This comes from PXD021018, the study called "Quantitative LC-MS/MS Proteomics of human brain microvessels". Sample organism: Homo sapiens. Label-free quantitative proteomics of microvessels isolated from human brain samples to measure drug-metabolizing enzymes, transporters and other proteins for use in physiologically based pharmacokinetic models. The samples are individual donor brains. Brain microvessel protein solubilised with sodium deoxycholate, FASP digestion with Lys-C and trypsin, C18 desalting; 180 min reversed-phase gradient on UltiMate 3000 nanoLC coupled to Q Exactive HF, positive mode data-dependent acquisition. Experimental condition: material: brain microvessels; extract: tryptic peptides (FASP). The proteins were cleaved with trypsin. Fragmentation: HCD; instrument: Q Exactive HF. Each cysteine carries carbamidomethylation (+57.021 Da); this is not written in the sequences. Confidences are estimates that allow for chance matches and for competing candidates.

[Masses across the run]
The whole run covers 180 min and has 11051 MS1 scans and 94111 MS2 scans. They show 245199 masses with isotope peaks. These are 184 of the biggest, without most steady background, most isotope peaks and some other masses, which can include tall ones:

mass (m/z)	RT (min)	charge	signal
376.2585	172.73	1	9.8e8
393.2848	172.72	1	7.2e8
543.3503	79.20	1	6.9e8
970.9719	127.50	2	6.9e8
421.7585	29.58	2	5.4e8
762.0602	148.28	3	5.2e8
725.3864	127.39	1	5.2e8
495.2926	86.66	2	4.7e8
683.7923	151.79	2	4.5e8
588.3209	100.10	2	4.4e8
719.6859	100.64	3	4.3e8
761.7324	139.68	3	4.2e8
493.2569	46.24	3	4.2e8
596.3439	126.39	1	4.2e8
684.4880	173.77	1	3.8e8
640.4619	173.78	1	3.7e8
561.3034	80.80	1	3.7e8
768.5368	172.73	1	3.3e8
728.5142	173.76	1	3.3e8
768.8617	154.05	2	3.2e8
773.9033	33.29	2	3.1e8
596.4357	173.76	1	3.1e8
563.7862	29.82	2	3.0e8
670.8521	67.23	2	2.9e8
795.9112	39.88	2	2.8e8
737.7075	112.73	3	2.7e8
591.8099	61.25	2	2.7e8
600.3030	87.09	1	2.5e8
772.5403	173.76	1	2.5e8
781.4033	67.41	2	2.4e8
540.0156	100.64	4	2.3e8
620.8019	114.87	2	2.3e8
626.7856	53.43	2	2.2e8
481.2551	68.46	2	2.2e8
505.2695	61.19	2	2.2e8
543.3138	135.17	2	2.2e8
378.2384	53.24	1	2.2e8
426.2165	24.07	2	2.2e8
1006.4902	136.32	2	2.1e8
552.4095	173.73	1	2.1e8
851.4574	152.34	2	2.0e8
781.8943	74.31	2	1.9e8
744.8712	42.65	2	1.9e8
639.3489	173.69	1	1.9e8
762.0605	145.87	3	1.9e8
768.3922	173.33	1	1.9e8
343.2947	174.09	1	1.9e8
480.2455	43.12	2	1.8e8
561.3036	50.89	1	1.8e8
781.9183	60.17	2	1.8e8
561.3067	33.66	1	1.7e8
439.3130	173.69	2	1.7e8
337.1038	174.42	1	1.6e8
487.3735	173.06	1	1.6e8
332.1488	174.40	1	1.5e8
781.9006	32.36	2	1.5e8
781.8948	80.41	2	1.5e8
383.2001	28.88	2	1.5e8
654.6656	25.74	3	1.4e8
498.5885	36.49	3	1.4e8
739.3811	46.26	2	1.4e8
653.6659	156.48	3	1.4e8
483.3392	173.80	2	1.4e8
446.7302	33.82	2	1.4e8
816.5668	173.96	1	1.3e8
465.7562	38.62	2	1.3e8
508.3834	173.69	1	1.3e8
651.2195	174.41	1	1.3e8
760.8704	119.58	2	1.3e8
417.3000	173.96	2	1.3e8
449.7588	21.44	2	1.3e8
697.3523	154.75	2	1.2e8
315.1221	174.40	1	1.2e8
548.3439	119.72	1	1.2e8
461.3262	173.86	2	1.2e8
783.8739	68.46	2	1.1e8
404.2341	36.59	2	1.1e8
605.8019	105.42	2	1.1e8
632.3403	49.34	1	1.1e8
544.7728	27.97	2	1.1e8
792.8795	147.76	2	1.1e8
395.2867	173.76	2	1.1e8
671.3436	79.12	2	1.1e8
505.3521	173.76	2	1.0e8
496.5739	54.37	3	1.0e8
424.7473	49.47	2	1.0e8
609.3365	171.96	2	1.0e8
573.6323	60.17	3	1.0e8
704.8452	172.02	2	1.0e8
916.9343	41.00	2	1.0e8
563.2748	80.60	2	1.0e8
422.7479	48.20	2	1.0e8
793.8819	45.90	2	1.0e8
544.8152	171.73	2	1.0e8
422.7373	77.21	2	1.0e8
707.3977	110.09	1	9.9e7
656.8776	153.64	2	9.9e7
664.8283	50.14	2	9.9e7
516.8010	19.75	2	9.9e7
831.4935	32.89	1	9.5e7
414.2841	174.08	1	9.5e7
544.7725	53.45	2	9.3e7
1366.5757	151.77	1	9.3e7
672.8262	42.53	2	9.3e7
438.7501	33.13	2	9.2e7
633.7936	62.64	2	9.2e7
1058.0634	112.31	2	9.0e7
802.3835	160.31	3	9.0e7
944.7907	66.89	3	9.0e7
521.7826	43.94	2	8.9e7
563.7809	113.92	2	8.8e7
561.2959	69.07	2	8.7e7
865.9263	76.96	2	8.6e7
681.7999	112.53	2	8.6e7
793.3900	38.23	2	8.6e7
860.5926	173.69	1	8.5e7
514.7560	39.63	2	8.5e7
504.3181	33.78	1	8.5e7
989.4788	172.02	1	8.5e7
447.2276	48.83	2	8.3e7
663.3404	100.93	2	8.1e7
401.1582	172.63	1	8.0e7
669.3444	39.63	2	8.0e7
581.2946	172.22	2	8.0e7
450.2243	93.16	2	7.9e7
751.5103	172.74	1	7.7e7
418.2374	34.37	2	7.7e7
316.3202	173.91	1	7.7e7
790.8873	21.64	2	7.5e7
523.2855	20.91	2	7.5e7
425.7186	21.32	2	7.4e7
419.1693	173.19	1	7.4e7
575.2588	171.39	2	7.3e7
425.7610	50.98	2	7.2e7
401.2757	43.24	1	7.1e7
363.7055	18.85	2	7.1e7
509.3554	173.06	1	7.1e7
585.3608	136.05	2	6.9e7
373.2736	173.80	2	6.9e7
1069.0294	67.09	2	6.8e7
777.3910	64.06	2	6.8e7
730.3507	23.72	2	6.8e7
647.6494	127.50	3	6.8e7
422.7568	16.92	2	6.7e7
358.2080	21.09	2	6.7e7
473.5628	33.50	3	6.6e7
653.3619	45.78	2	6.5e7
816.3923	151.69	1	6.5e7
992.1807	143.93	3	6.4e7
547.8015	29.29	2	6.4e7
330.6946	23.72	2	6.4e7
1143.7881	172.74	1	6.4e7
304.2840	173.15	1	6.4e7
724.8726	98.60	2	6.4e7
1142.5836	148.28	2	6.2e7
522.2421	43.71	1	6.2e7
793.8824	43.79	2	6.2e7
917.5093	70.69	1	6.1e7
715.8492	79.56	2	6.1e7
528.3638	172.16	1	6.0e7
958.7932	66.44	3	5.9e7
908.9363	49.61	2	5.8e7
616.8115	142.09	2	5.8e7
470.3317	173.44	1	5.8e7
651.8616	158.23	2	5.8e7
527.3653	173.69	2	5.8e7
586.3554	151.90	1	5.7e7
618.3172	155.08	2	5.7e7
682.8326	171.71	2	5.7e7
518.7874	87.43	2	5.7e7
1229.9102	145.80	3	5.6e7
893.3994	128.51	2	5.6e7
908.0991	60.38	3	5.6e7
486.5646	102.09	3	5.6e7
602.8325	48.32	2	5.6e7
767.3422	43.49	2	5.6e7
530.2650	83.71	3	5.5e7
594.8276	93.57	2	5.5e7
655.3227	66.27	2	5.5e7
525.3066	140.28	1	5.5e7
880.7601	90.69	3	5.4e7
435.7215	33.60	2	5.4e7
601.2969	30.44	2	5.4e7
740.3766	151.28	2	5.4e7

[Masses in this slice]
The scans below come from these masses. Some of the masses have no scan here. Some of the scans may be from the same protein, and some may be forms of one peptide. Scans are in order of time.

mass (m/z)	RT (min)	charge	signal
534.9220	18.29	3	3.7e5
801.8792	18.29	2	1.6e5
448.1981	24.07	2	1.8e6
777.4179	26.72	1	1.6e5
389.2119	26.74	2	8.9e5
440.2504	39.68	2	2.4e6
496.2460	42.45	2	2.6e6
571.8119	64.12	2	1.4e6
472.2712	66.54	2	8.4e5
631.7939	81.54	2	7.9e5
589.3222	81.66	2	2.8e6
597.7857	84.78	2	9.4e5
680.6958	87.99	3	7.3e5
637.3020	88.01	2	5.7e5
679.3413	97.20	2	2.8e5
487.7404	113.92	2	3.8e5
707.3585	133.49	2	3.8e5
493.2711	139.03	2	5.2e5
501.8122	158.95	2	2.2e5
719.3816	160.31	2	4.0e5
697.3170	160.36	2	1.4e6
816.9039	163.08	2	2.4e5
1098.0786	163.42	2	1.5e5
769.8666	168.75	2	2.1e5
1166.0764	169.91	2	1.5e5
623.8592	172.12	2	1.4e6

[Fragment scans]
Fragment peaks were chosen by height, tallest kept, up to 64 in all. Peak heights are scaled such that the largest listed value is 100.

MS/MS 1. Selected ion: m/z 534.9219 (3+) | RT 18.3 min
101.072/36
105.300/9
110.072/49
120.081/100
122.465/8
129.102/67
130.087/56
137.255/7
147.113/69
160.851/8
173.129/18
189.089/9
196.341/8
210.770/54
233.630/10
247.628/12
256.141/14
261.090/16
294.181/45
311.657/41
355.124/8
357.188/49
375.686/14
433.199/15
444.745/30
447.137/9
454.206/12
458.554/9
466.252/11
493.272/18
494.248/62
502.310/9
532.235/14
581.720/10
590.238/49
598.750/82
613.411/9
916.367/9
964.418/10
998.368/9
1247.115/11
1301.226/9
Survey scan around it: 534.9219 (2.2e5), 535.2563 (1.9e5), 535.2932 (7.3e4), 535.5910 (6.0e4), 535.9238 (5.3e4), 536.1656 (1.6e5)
Possible identities:
1. RAEHQQDSEDLFK 99%
Peak labels:
| m/z | ion |
|---|---|
| 101.072 | imm. Q |
| 110.072 | imm. H |
| 120.081 | imm. F |
| 129.102 | y1-H2O |
| 130.087 | y1-NH3 |
| 147.113 | y1 |
| 247.628 | b4²⁺ |
| 294.181 | y2 |
| 311.657 | b5²⁺ |
| 357.188 | b3 |
| 375.686 | b6²⁺ |
| 433.199 | b7²⁺ |
| 447.137 | int. DSED |
| 466.252 | a4 |
| 494.248 | b4 |
| 532.235 | b9-H2O²⁺ |
| 590.238 | b10-NH3²⁺ |
| 598.750 | b10²⁺ |
| 964.418 | y8-NH3 |

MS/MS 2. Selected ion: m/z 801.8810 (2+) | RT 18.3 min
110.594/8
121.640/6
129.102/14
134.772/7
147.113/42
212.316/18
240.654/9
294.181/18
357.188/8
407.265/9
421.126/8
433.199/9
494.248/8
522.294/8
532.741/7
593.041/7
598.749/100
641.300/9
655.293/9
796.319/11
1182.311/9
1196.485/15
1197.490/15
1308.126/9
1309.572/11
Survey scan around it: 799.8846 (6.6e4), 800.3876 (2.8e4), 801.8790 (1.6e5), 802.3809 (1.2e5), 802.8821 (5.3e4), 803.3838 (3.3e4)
The same neutral mass as scan 1, at another charge and at about the same time. The peaks in common include scan 1's b3, b4, b7²⁺, b10²⁺, y1 and y2.
Possible identities:
1. RAEHQQDSEDLFK 99%
Peak labels:
| m/z | ion |
|---|---|
| 129.102 | y1-H2O |
| 147.113 | y1 |
| 294.181 | y2 |
| 357.188 | b3 |
| 407.265 | y3 |
| 433.199 | b7²⁺ |
| 494.248 | b4 |
| 522.294 | y4 |
| 598.749 | b10²⁺ |
| 655.293 | b11²⁺ |
| 1196.485 | b10 |
| 1197.490 | b10 M+1 |
| 1309.572 | b11 |

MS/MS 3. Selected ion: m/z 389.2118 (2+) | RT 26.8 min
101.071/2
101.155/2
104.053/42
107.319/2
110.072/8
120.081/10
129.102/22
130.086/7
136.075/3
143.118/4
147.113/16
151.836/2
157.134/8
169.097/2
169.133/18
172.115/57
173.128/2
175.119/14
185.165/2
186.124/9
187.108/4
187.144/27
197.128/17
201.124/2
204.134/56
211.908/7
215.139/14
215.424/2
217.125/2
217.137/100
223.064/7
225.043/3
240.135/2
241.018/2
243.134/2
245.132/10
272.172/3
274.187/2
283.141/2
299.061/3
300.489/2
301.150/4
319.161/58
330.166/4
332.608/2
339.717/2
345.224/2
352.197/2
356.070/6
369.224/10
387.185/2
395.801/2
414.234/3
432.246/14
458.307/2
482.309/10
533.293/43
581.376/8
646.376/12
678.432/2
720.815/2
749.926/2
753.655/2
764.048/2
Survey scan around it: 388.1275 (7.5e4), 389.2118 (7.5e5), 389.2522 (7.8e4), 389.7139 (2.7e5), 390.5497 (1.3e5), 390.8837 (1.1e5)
Possible identities:
1. MITIDGK 99%
Peak labels:
| m/z | ion |
|---|---|
| 104.053 | imm. M |
| 129.102 | y1-H2O |
| 130.086 | y1-NH3 |
| 147.113 | y1 |
| 186.124 | y2-H2O |
| 187.108 | y2-NH3 |
| 187.144 | int. IT-CO |
| 197.128 | int. IT-H2O |
| 204.134 | y2 |
| 215.139 | int. IT |
| 217.137 | a2 |
| 245.132 | b2 |
| 301.150 | y3-H2O |
| 319.161 | y3 |
| 330.166 | int. TID |
| 387.185 | int. TIDG |
| 414.234 | y4-H2O |
| 432.246 | y4 |
| 533.293 | y5 |
| 646.376 | y6 |

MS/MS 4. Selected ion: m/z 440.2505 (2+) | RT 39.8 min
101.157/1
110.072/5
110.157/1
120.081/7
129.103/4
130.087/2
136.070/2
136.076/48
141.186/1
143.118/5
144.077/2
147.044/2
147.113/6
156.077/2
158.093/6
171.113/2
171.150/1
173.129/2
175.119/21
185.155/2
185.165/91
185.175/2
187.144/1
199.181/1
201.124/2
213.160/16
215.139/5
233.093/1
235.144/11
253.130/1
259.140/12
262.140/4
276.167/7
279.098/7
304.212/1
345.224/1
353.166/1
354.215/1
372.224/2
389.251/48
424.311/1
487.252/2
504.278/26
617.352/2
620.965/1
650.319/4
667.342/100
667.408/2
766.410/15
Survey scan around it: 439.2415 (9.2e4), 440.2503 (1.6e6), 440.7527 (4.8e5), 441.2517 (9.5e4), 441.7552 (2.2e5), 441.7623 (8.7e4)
Possible identities:
1. LVYDITR 99%
Peak labels:
| m/z | ion |
|---|---|
| 136.076 | imm. Y |
| 158.093 | y1-NH3 |
| 175.119 | y1 |
| 185.165 | a2 |
| 187.144 | int. IT-CO |
| 213.160 | b2 |
| 215.139 | int. IT |
| 259.140 | y2-NH3 |
| 276.167 | y2 |
| 279.098 | int. YD |
| 372.224 | y3-NH3 |
| 389.251 | y3 |
| 487.252 | y4-NH3 |
| 504.278 | y4 |
| 650.319 | y5-NH3 |
| 667.342 | y5 |
| 766.410 | y6 |

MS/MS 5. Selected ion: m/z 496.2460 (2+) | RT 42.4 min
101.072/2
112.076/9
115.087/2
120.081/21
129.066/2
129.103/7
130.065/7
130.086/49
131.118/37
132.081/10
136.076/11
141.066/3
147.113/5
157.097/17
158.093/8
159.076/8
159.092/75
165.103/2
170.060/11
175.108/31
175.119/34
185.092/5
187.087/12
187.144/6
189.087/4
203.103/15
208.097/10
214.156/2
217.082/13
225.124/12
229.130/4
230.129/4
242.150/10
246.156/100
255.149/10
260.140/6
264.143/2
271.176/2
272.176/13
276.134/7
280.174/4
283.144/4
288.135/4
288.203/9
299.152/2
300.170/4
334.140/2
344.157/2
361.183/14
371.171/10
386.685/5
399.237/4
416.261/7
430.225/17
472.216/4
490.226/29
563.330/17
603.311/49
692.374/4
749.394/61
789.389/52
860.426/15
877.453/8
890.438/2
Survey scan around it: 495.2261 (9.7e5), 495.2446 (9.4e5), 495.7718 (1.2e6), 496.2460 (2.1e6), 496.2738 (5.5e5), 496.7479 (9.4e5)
Possible identities:
1. TTWLEDAR 99%
Peak labels:
| m/z | ion |
|---|---|
| 158.093 | y1-NH3 |
| 159.092 | imm. W |
| 175.108 | a2 |
| 175.119 | y1 |
| 185.092 | b2-H2O |
| 203.103 | b2 |
| 229.130 | y2-NH3 |
| 246.156 | y2 |
| 260.140 | int. TW-CO |
| 272.176 | int. WL-CO |
| 288.135 | int. TW |
| 300.170 | int. WL |
| 344.157 | y3-NH3 |
| 361.183 | y3 |
| 371.171 | b3-H2O |
| 386.685 | y6-NH3²⁺ |
| 472.216 | y4-H2O |
| 490.226 | y4 |
| 603.311 | y5 |
| 789.389 | y6 |
| 890.438 | y7 |

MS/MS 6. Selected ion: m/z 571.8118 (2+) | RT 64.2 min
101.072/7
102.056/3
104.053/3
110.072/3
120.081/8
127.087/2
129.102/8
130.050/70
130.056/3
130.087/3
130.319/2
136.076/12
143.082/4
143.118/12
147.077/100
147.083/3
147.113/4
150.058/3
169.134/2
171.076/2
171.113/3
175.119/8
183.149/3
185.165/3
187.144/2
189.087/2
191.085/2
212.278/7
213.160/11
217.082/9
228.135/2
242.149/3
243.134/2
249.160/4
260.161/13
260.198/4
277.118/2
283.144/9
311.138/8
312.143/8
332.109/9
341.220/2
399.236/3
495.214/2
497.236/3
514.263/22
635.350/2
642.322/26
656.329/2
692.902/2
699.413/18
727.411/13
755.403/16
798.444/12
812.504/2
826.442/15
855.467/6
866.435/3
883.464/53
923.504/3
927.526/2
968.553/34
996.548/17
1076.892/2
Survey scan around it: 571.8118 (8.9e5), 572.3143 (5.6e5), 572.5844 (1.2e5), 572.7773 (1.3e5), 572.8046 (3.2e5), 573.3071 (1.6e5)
Possible identities:
1. RLEDQLAGLQ 99%
Peak labels:
| m/z | ion |
|---|---|
| 101.072 | imm. Q |
| 102.056 | imm. E |
| 130.050 | y1-NH3 |
| 143.118 | int. GL-CO |
| 147.077 | y1 |
| 171.113 | int. GL |
| 242.149 | y2-H2O |
| 243.134 | y2-NH3 |
| 260.161 | y2 |
| 399.236 | b3 |
| 497.236 | b4-NH3 |
| 514.263 | b4 |
| 642.322 | b5 |
| 727.411 | a6 |
| 755.403 | b6 |
| 798.444 | a7 |
| 826.442 | b7 |
| 855.467 | a8 |
| 866.435 | b8-NH3 |
| 883.464 | b8 |
| 968.553 | a9 |
| 996.548 | b9 |

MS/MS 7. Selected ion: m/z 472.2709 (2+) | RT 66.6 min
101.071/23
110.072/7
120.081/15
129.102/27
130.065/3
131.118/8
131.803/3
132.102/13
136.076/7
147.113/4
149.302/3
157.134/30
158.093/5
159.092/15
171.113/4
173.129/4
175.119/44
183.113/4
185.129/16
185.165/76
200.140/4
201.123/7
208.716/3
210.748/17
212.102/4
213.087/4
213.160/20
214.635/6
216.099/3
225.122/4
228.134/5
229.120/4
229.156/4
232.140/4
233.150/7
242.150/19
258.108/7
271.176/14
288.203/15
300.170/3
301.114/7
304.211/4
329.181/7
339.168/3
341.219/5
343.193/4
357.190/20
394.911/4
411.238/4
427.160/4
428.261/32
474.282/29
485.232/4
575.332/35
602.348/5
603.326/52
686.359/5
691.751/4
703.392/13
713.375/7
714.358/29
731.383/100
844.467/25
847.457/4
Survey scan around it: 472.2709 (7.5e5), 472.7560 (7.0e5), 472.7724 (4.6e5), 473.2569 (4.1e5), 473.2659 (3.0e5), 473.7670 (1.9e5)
Possible identities:
1. VLQEWLR 99%
Peak labels:
| m/z | ion |
|---|---|
| 101.071 | imm. Q |
| 158.093 | y1-NH3 |
| 159.092 | imm. W |
| 175.119 | y1 |
| 185.165 | a2 |
| 213.160 | b2 |
| 242.150 | int. LQ |
| 258.108 | int. QE |
| 271.176 | y2-NH3 |
| 288.203 | y2 |
| 300.170 | int. WL |
| 341.219 | b3 |
| 357.190 | y5-H2O²⁺ |
| 474.282 | y3 |
| 603.326 | y4 |
| 713.375 | y5-H2O |
| 714.358 | y5-NH3 |
| 731.383 | y5 |
| 844.467 | y6 |

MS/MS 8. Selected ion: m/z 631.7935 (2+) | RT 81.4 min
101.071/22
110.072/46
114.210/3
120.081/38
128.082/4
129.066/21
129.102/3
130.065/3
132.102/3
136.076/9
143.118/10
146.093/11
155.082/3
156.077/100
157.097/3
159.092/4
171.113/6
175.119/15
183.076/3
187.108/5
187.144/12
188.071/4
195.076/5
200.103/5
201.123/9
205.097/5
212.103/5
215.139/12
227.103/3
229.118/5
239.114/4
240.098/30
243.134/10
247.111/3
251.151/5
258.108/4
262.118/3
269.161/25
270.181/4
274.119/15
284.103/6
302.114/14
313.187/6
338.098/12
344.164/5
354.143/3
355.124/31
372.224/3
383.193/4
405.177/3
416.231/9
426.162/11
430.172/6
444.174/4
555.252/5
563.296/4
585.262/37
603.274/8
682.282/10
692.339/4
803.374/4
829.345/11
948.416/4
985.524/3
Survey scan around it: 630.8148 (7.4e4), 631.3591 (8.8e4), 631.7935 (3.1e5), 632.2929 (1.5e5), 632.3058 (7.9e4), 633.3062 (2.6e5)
Possible identities:
1. QQDAQEFFLH 99%
Peak labels:
| m/z | ion |
|---|---|
| 101.071 | a1 |
| 110.072 | imm. H |
| 120.081 | imm. F |
| 156.077 | y1 |
| 200.103 | int. AQ |
| 239.114 | b2-H2O |
| 240.098 | b2-NH3 |
| 251.151 | y2-H2O |
| 258.108 | int. QE |
| 269.161 | y2 |
| 354.143 | b3-H2O |
| 355.124 | b3-NH3 |
| 405.177 | int. QEF |
| 416.231 | y3 |
| 426.162 | b4-NH3 |
| 444.174 | int. DAQE |
| 563.296 | y4 |
| 682.282 | b6-H2O |
| 692.339 | y5 |
| 803.374 | y6-NH3 |
| 829.345 | b7-H2O |

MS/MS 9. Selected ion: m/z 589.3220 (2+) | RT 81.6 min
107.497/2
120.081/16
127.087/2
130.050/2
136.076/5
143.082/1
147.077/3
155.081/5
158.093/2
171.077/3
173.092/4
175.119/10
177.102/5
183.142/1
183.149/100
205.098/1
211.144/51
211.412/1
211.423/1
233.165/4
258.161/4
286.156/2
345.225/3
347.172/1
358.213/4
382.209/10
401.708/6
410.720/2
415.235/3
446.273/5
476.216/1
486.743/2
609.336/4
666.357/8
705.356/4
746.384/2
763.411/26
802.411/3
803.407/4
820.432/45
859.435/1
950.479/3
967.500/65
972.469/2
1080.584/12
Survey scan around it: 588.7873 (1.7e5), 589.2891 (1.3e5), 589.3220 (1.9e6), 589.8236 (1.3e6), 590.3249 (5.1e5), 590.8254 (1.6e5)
Possible identities:
1. PLFGPGYTGIR 99%
Peak labels:
| m/z | ion |
|---|---|
| 120.081 | imm. F |
| 127.087 | int. GP-CO |
| 136.076 | imm. Y |
| 155.081 | int. GP |
| 158.093 | y1-NH3 |
| 175.119 | y1 |
| 177.102 | int. FG-CO |
| 183.149 | a2 |
| 205.098 | int. FG |
| 211.144 | b2 |
| 345.225 | y3 |
| 358.213 | b3 |
| 382.209 | y7²⁺ |
| 410.720 | y8²⁺ |
| 415.235 | b4 |
| 446.273 | y4 |
| 476.216 | int. PGYTG |
| 609.336 | y5 |
| 666.357 | y6 |
| 746.384 | y7-NH3 |
| 763.411 | y7 |
| 803.407 | y8-NH3 |
| 820.432 | y8 |
| 950.479 | y9-NH3 |
| 967.500 | y9 |
| 1080.584 | y10 |

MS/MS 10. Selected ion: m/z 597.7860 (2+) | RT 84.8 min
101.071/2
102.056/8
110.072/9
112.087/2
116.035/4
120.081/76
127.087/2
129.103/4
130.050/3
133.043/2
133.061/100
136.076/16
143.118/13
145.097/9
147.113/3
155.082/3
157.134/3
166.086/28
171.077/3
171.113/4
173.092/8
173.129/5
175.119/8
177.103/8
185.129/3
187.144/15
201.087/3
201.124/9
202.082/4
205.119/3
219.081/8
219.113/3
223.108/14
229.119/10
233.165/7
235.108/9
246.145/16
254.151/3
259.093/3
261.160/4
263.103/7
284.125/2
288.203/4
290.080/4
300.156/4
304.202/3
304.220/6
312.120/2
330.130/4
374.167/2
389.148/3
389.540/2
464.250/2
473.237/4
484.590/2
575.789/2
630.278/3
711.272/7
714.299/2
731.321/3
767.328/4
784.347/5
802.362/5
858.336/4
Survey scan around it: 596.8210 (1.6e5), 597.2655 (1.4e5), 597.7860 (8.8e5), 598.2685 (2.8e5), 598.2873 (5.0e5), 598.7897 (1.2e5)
Possible identities:
1. TASNVEEAFIN 99%
Peak labels:
| m/z | ion |
|---|---|
| 102.056 | imm. E |
| 116.035 | y1-NH3 |
| 120.081 | imm. F |
| 133.061 | y1 |
| 145.097 | a2 |
| 155.082 | b2-H2O |
| 173.092 | b2 |
| 201.087 | int. EA |
| 202.082 | int. SN |
| 219.113 | int. AF |
| 229.119 | y2-NH3 |
| 233.165 | int. FI-CO |
| 246.145 | y2 |
| 259.093 | int. EE |
| 261.160 | int. FI |
| 312.120 | int. EEA-H2O |
| 330.130 | int. EEA |
| 374.167 | b4 |
| 464.250 | y4 |
| 473.237 | b5 |
| 714.299 | b7-NH3 |
| 731.321 | b7 |
| 784.347 | b8-H2O |
| 802.362 | b8 |

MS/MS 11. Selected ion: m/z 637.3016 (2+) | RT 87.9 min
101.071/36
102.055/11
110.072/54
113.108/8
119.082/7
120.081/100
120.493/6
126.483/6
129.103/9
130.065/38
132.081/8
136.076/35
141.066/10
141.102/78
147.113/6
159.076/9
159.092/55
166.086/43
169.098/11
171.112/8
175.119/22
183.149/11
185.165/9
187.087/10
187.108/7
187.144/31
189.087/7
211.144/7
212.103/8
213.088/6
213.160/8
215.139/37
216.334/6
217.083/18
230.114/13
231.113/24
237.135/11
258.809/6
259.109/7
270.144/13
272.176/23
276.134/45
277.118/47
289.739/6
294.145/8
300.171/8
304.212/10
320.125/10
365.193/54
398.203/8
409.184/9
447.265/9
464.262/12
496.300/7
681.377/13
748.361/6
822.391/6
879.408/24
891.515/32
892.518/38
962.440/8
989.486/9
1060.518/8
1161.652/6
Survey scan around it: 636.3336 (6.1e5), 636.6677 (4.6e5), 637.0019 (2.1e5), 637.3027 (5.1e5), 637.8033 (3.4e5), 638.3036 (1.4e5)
Possible identities:
1. LNHVGDWGTQF 99%
Peak labels:
| m/z | ion |
|---|---|
| 101.071 | imm. Q |
| 110.072 | imm. H |
| 120.081 | imm. F |
| 159.092 | imm. W |
| 166.086 | y1 |
| 276.134 | y2-H2O |
| 277.118 | y2-NH3 |
| 294.145 | y2 |
| 365.193 | b3 |
| 409.184 | int. HVGD |
| 464.262 | b4 |
| 822.391 | b7 |
| 879.408 | b8 |
| 962.440 | b9-H2O |

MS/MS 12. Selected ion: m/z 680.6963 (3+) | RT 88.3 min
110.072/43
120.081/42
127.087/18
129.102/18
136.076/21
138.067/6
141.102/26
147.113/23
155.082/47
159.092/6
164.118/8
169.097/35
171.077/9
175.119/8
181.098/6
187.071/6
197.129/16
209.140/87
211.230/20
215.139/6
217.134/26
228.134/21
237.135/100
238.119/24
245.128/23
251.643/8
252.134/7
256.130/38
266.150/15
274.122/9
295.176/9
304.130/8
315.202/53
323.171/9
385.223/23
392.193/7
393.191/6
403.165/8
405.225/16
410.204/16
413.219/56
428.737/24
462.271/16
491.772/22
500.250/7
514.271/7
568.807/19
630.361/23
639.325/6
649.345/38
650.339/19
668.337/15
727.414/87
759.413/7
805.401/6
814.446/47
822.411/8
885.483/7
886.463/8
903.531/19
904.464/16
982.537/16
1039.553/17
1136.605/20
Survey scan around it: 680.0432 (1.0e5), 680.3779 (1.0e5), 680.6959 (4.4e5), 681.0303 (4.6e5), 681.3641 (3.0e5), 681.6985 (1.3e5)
Possible identities:
1. HVPAPFPGTPGPASPPAFPAK 99%
Peak labels:
| m/z | ion |
|---|---|
| 110.072 | imm. H |
| 120.081 | imm. F |
| 127.087 | int. PG-CO |
| 129.102 | y1-H2O |
| 141.102 | int. PA-CO |
| 147.113 | y1 |
| 155.082 | int. PG |
| 169.097 | int. PA |
| 197.129 | int. VP |
| 209.140 | a2 |
| 217.134 | int. PF-CO |
| 237.135 | b2 |
| 238.119 | int. PGT-H2O |
| 245.128 | int. PF |
| 251.643 | b5²⁺ |
| 252.134 | int. PGP |
| 256.130 | int. PGT |
| 266.150 | int. PAP |
| 315.202 | y3 |
| 323.171 | int. PGPA |
| 405.225 | b4 |
| 410.204 | int. PGTPG |
| 413.219 | int. PAPF |
| 462.271 | y4 |
| 491.772 | y10²⁺ |
| 500.250 | int. PFPGT |
| 568.807 | y12²⁺ |
| 630.361 | y6 |
| 639.325 | y14-NH3²⁺ |
| 649.345 | b6 |
| 727.414 | y7 |
| 814.446 | y8 |
| 885.483 | y9 |
| 886.463 | b9-H2O |
| 904.464 | b9 |
| 982.537 | y10 |
| 1039.553 | y11 |
| 1136.605 | y12 |

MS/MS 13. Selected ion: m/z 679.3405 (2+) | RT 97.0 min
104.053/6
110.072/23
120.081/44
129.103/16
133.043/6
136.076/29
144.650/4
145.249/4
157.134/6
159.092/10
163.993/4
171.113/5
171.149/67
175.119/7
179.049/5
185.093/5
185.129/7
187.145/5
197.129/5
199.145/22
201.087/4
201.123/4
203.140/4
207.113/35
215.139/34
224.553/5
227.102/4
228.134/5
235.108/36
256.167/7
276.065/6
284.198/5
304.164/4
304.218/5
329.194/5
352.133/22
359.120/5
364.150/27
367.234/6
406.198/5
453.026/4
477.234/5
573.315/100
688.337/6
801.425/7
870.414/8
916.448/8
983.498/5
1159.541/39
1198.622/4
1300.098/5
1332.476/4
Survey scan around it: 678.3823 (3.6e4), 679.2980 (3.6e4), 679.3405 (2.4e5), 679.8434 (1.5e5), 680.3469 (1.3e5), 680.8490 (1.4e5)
Possible identities:
1. VVGGEDLDPFGPR 99%
Peak labels:
| m/z | ion |
|---|---|
| 120.081 | imm. F |
| 171.149 | a2 |
| 175.119 | y1 |
| 199.145 | b2 |
| 256.167 | b3 |
| 329.194 | y3 |
| 359.120 | int. GGED |
| 573.315 | y5 |
| 688.337 | y6 |
| 801.425 | y7 |
| 916.448 | y8 |
| 1159.541 | y11 |

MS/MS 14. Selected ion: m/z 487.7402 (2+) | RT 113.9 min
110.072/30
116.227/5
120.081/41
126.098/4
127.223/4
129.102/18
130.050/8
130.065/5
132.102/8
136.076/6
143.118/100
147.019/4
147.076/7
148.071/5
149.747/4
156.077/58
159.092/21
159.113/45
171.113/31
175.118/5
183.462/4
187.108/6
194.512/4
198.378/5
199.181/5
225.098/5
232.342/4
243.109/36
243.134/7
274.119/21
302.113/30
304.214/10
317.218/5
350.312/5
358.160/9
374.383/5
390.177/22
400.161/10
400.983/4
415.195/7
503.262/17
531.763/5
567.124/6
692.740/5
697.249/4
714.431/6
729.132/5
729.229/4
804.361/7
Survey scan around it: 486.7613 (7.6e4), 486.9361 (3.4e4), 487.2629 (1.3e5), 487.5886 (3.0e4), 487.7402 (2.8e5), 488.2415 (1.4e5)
Possible identities:
1. AVDWIFSH 98%
Peak labels:
| m/z | ion |
|---|---|
| 110.072 | imm. H |
| 120.081 | imm. F |
| 143.118 | a2 |
| 156.077 | y1 |
| 159.092 | imm. W |
| 171.113 | b2 |
| 225.098 | y2-H2O |
| 243.109 | y2 |
| 274.119 | int. DW-CO |
| 302.113 | int. DW |
| 390.177 | y3 |
| 415.195 | int. DWI |
| 503.262 | y4 |
| 804.361 | y6 |

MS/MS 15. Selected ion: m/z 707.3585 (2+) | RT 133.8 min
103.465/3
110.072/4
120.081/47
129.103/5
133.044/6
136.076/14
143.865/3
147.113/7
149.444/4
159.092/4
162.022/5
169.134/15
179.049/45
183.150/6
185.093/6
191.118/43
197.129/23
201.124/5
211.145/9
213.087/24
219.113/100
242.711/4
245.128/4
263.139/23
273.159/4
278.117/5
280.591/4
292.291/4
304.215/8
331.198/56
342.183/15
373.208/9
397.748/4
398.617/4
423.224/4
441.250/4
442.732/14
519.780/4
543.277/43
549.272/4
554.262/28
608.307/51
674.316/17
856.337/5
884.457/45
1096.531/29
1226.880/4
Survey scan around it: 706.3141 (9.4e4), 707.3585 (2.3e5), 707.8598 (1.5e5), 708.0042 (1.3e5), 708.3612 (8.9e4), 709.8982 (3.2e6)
Possible identities:
1. FAVPDPLMPDPSK 99%
Peak labels:
| m/z | ion |
|---|---|
| 120.081 | imm. F |
| 129.103 | y1-H2O |
| 147.113 | y1 |
| 169.134 | int. VP-CO |
| 183.150 | int. PL-CO |
| 185.093 | int. PS |
| 191.118 | a2 |
| 197.129 | int. VP |
| 211.145 | int. PL |
| 213.087 | int. PD |
| 219.113 | b2 |
| 331.198 | y3 |
| 342.183 | int. PLM |
| 423.224 | int. PDPL |
| 442.732 | y8²⁺ |
| 543.277 | y5 |
| 554.262 | int. PDPLM |
| 674.316 | y6 |
| 884.457 | y8 |
| 1096.531 | y10 |

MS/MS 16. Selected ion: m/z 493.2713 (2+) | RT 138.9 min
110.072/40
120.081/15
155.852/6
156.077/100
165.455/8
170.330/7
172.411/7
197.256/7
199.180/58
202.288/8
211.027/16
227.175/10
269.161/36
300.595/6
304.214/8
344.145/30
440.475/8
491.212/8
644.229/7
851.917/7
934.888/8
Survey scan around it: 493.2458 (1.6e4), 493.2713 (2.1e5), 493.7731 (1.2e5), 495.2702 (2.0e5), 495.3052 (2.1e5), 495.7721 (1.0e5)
Possible identities:
1. ILDDLFLH 35%
Peak labels:
| m/z | ion |
|---|---|
| 110.072 | imm. H |
| 120.081 | imm. F |
| 156.077 | y1 |
| 199.180 | a2 |
| 227.175 | b2 |
| 269.161 | y2 |
| 344.145 | int. LDD |
| 491.212 | int. DDLF |

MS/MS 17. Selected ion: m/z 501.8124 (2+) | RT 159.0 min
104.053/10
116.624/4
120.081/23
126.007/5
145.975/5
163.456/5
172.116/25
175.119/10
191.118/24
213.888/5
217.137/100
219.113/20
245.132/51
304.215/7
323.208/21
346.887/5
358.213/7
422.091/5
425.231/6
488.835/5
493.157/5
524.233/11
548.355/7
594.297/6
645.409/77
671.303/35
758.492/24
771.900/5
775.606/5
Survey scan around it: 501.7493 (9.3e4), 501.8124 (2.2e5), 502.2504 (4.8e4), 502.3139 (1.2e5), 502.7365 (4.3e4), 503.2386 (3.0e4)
Possible identities:
1. MLLPFLLR 95%
Peak labels:
| m/z | ion |
|---|---|
| 104.053 | imm. M |
| 120.081 | imm. F |
| 175.119 | y1 |
| 217.137 | a2 |
| 245.132 | b2 |
| 323.208 | y5²⁺ |
| 358.213 | b3 |
| 548.355 | y4 |
| 645.409 | y5 |
| 758.492 | y6 |

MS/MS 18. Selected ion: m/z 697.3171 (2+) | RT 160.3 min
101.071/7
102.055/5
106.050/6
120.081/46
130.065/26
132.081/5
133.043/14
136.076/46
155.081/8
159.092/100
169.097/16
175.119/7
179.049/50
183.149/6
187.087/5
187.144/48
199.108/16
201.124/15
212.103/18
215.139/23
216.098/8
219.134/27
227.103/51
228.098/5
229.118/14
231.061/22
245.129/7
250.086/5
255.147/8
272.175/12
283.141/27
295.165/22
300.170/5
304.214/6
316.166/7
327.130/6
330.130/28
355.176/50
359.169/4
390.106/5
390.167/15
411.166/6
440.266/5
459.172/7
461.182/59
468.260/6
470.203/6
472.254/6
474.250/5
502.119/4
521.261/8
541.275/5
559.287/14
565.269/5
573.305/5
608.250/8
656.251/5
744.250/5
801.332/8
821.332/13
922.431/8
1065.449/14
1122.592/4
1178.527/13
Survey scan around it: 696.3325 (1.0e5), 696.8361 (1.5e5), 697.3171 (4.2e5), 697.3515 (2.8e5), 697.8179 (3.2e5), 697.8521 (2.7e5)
Possible identities:
1. DDVESQFPAWIS 99%
Peak labels:
| m/z | ion |
|---|---|
| 101.071 | imm. Q |
| 102.055 | imm. E |
| 106.050 | y1 |
| 120.081 | imm. F |
| 159.092 | imm. W |
| 201.124 | y2-H2O |
| 219.134 | y2 |
| 231.061 | b2 |
| 316.166 | int. FPA |
| 330.130 | b3 |
| 355.176 | int. PAW |
| 459.172 | b4 |
| 468.260 | int. PAWI |
| 573.305 | y5 |
| 656.251 | b6-H2O |
| 821.332 | b7 |

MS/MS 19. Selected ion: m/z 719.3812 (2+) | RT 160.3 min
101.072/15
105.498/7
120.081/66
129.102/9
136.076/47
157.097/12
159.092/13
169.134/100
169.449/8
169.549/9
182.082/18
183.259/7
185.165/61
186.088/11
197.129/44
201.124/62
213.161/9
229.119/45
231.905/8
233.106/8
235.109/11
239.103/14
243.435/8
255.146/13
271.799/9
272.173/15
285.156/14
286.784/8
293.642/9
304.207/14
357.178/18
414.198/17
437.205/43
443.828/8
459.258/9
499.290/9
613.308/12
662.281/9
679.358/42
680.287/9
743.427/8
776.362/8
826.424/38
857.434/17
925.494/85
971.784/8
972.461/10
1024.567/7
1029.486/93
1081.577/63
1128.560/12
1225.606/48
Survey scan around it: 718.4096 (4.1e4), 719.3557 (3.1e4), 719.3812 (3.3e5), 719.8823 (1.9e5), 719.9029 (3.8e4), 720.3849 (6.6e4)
Possible identities:
1. DLQGVVFPYFPR 99%
Peak labels:
| m/z | ion |
|---|---|
| 101.072 | imm. Q |
| 120.081 | imm. F |
| 129.102 | int. GV-CO |
| 136.076 | imm. Y |
| 157.097 | int. GV |
| 186.088 | int. QG |
| 201.124 | a2 |
| 229.119 | b2 |
| 255.146 | y2-NH3 |
| 272.173 | y2 |
| 285.156 | int. QGV |
| 357.178 | b3 |
| 414.198 | b4 |
| 679.358 | y5 |
| 826.424 | y6 |
| 925.494 | y7 |
| 1024.567 | y8 |
| 1081.577 | y9 |

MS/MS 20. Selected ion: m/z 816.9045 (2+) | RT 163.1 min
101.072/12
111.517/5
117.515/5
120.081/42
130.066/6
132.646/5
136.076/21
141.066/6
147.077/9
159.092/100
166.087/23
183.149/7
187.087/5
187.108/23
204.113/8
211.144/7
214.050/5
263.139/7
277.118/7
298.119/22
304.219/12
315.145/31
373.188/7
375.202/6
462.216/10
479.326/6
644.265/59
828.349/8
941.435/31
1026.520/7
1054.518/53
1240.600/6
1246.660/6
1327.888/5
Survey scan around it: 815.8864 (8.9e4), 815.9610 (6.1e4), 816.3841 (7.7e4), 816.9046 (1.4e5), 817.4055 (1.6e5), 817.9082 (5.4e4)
Possible identities:
1. NREEDPSLLWQVF 99%
Peak labels:
| m/z | ion |
|---|---|
| 101.072 | imm. Q |
| 120.081 | imm. F |
| 159.092 | imm. W |
| 166.087 | y1 |
| 315.145 | int. WQ |
| 375.202 | y3-H2O |
| 462.216 | b8-H2O²⁺ |
| 644.265 | b5 |
| 828.349 | b7 |
| 941.435 | b8 |
| 1026.520 | a9 |
| 1054.518 | b9 |
| 1240.600 | b10 |

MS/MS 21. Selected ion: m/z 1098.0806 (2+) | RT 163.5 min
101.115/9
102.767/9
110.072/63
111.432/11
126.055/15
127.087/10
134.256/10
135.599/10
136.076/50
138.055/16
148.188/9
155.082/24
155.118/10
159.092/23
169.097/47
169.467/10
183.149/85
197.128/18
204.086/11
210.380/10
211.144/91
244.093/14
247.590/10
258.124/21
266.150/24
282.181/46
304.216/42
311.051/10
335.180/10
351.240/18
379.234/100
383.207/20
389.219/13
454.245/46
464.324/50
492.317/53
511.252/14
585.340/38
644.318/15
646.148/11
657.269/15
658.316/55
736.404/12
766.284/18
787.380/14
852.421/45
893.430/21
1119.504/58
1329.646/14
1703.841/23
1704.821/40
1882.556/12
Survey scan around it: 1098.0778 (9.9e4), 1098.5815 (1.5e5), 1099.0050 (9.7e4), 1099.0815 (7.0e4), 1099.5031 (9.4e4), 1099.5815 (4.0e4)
Possible identities:
1. LPAPLPGLQDGEVEGHPVWAL 85%
Peak labels:
| m/z | ion |
|---|---|
| 110.072 | imm. H |
| 127.087 | int. PG-CO |
| 155.082 | int. PG |
| 159.092 | imm. W |
| 169.097 | int. PA |
| 183.149 | a2 |
| 197.128 | int. PV |
| 211.144 | b2 |
| 244.093 | int. QD |
| 258.124 | int. WA |
| 266.150 | int. PAP |
| 282.181 | b3 |
| 351.240 | a4 |
| 379.234 | b4 |
| 383.207 | int. PVW |
| 389.219 | y3 |
| 454.245 | int. PVWA |
| 464.324 | a5 |
| 492.317 | b5 |
| 511.252 | int. PGLQD |
| 585.340 | y5 |
| 852.421 | y16²⁺ |
| 1703.841 | y16 |

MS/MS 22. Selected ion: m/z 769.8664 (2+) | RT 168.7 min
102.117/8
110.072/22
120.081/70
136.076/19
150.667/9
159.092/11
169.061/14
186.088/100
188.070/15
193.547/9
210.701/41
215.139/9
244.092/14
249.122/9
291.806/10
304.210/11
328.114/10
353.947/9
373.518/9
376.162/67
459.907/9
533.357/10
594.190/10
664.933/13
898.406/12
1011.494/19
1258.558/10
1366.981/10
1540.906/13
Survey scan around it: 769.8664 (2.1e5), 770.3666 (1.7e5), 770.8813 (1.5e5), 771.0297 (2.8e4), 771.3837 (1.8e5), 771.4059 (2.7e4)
Possible identities:
1. ANVNEILDFFHGY 85%
Peak labels:
| m/z | ion |
|---|---|
| 110.072 | imm. H |
| 120.081 | imm. F |
| 136.076 | imm. Y |
| 169.061 | b2-NH3 |
| 186.088 | b2 |
| 244.092 | int. NE |
| 376.162 | y3 |
| 898.406 | y7 |
| 1011.494 | y8 |

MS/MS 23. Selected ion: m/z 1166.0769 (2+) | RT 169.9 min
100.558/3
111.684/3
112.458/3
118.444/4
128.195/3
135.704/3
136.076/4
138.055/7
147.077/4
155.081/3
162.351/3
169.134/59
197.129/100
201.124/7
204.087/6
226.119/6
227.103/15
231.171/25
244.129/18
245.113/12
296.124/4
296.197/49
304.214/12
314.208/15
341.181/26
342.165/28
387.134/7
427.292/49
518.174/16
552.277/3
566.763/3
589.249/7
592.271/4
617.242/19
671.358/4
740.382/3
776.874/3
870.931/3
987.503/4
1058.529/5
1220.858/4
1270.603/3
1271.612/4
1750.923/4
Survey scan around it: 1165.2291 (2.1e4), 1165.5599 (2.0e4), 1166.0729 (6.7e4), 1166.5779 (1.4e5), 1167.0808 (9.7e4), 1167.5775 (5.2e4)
Possible identities:
1. SILIDESTQATEPECMVPVVL 90%
Peak labels:
| m/z | ion |
|---|---|
| 201.124 | b2 |
| 231.171 | y2 |
| 296.197 | b3-H2O |
| 314.208 | b3 |
| 387.134 | int. PEC |
| 427.292 | b4 |
| 518.174 | int. PECM |
| 617.242 | int. PECMV |
| 671.358 | b6 |
| 740.382 | b7-H2O |
| 987.503 | b9 |
| 1058.529 | b10 |
| 1271.612 | b12-NH3 |

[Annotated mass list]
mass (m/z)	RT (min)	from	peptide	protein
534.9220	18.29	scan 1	RAEHQQDSEDLFK	SUN2
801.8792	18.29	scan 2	RAEHQQDSEDLFK	SUN2
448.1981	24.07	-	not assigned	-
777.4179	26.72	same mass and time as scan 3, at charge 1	MITIDGK	RAB2A
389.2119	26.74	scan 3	MITIDGK	RAB2A
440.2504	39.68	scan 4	LVYDITR	RAB2A (or a close relative)
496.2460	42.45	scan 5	TTWLEDAR	RAB2A
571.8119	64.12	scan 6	RLEDQLAGLQ	SUN2
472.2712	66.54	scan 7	VLQEWLR	KANK2
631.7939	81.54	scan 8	QQDAQEFFLH	USP5 (or a close relative)
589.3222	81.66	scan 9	PLFGPGYTGIR	USP5
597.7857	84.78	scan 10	TASNVEEAFIN	RAB2A
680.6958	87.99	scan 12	HVPAPFPGTPGPASPPAFPAK	KANK2
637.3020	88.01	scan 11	LNHVGDWGTQF	RARS1
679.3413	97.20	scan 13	VVGGEDLDPFGPR	PSMF1
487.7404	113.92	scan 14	AVDWIFSH	USP5
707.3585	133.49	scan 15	FAVPDPLMPDPSK	PRKRA
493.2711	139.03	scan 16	ILDDLFLH (only a guess)	RARS1, if the peptide is right
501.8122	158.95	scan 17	MLLPFLLR	SLC12A7 (or a close relative)
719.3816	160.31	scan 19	DLQGVVFPYFPR	HAPLN1
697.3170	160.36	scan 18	DDVESQFPAWIS	SUN2
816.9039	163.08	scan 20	NREEDPSLLWQVF	CACNA2D1
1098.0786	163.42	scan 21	LPAPLPGLQDGEVEGHPVWAL	NUP93
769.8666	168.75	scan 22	ANVNEILDFFHGY	RBM12B
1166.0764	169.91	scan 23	SILIDESTQATEPECMVPVVL	UPF1
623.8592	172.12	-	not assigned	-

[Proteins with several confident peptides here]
- Scans 1, 2, 6 and 18: 3 peptides of SUN domain-containing protein 2 (SUN2, Q9UH99). These scans cover residues 363-375, 413-422 and 451-462 of its 717 residues.
- Scans 3, 4, 5 and 10: 4 peptides of Ras-related protein Rab-2A (RAB2A, P61019). These scans cover residues 47-53, 84-90, 98-105 and 152-162 of its 212 residues. 1 of the peptides could also come from a close relative.
- Scans 7 and 12: 2 peptides of KN motif and ankyrin repeat domain-containing protein 2 (KANK2, Q63ZY3). These scans cover residues 6-26 and 623-629 of its 851 residues.
- Scans 8, 9 and 14: 3 peptides of Ubiquitin carboxyl-terminal hydrolase 5 (USP5, P45974). These scans cover residues 319-329, 433-442 and 755-762 of its 858 residues. 1 of the peptides could also come from a close relative.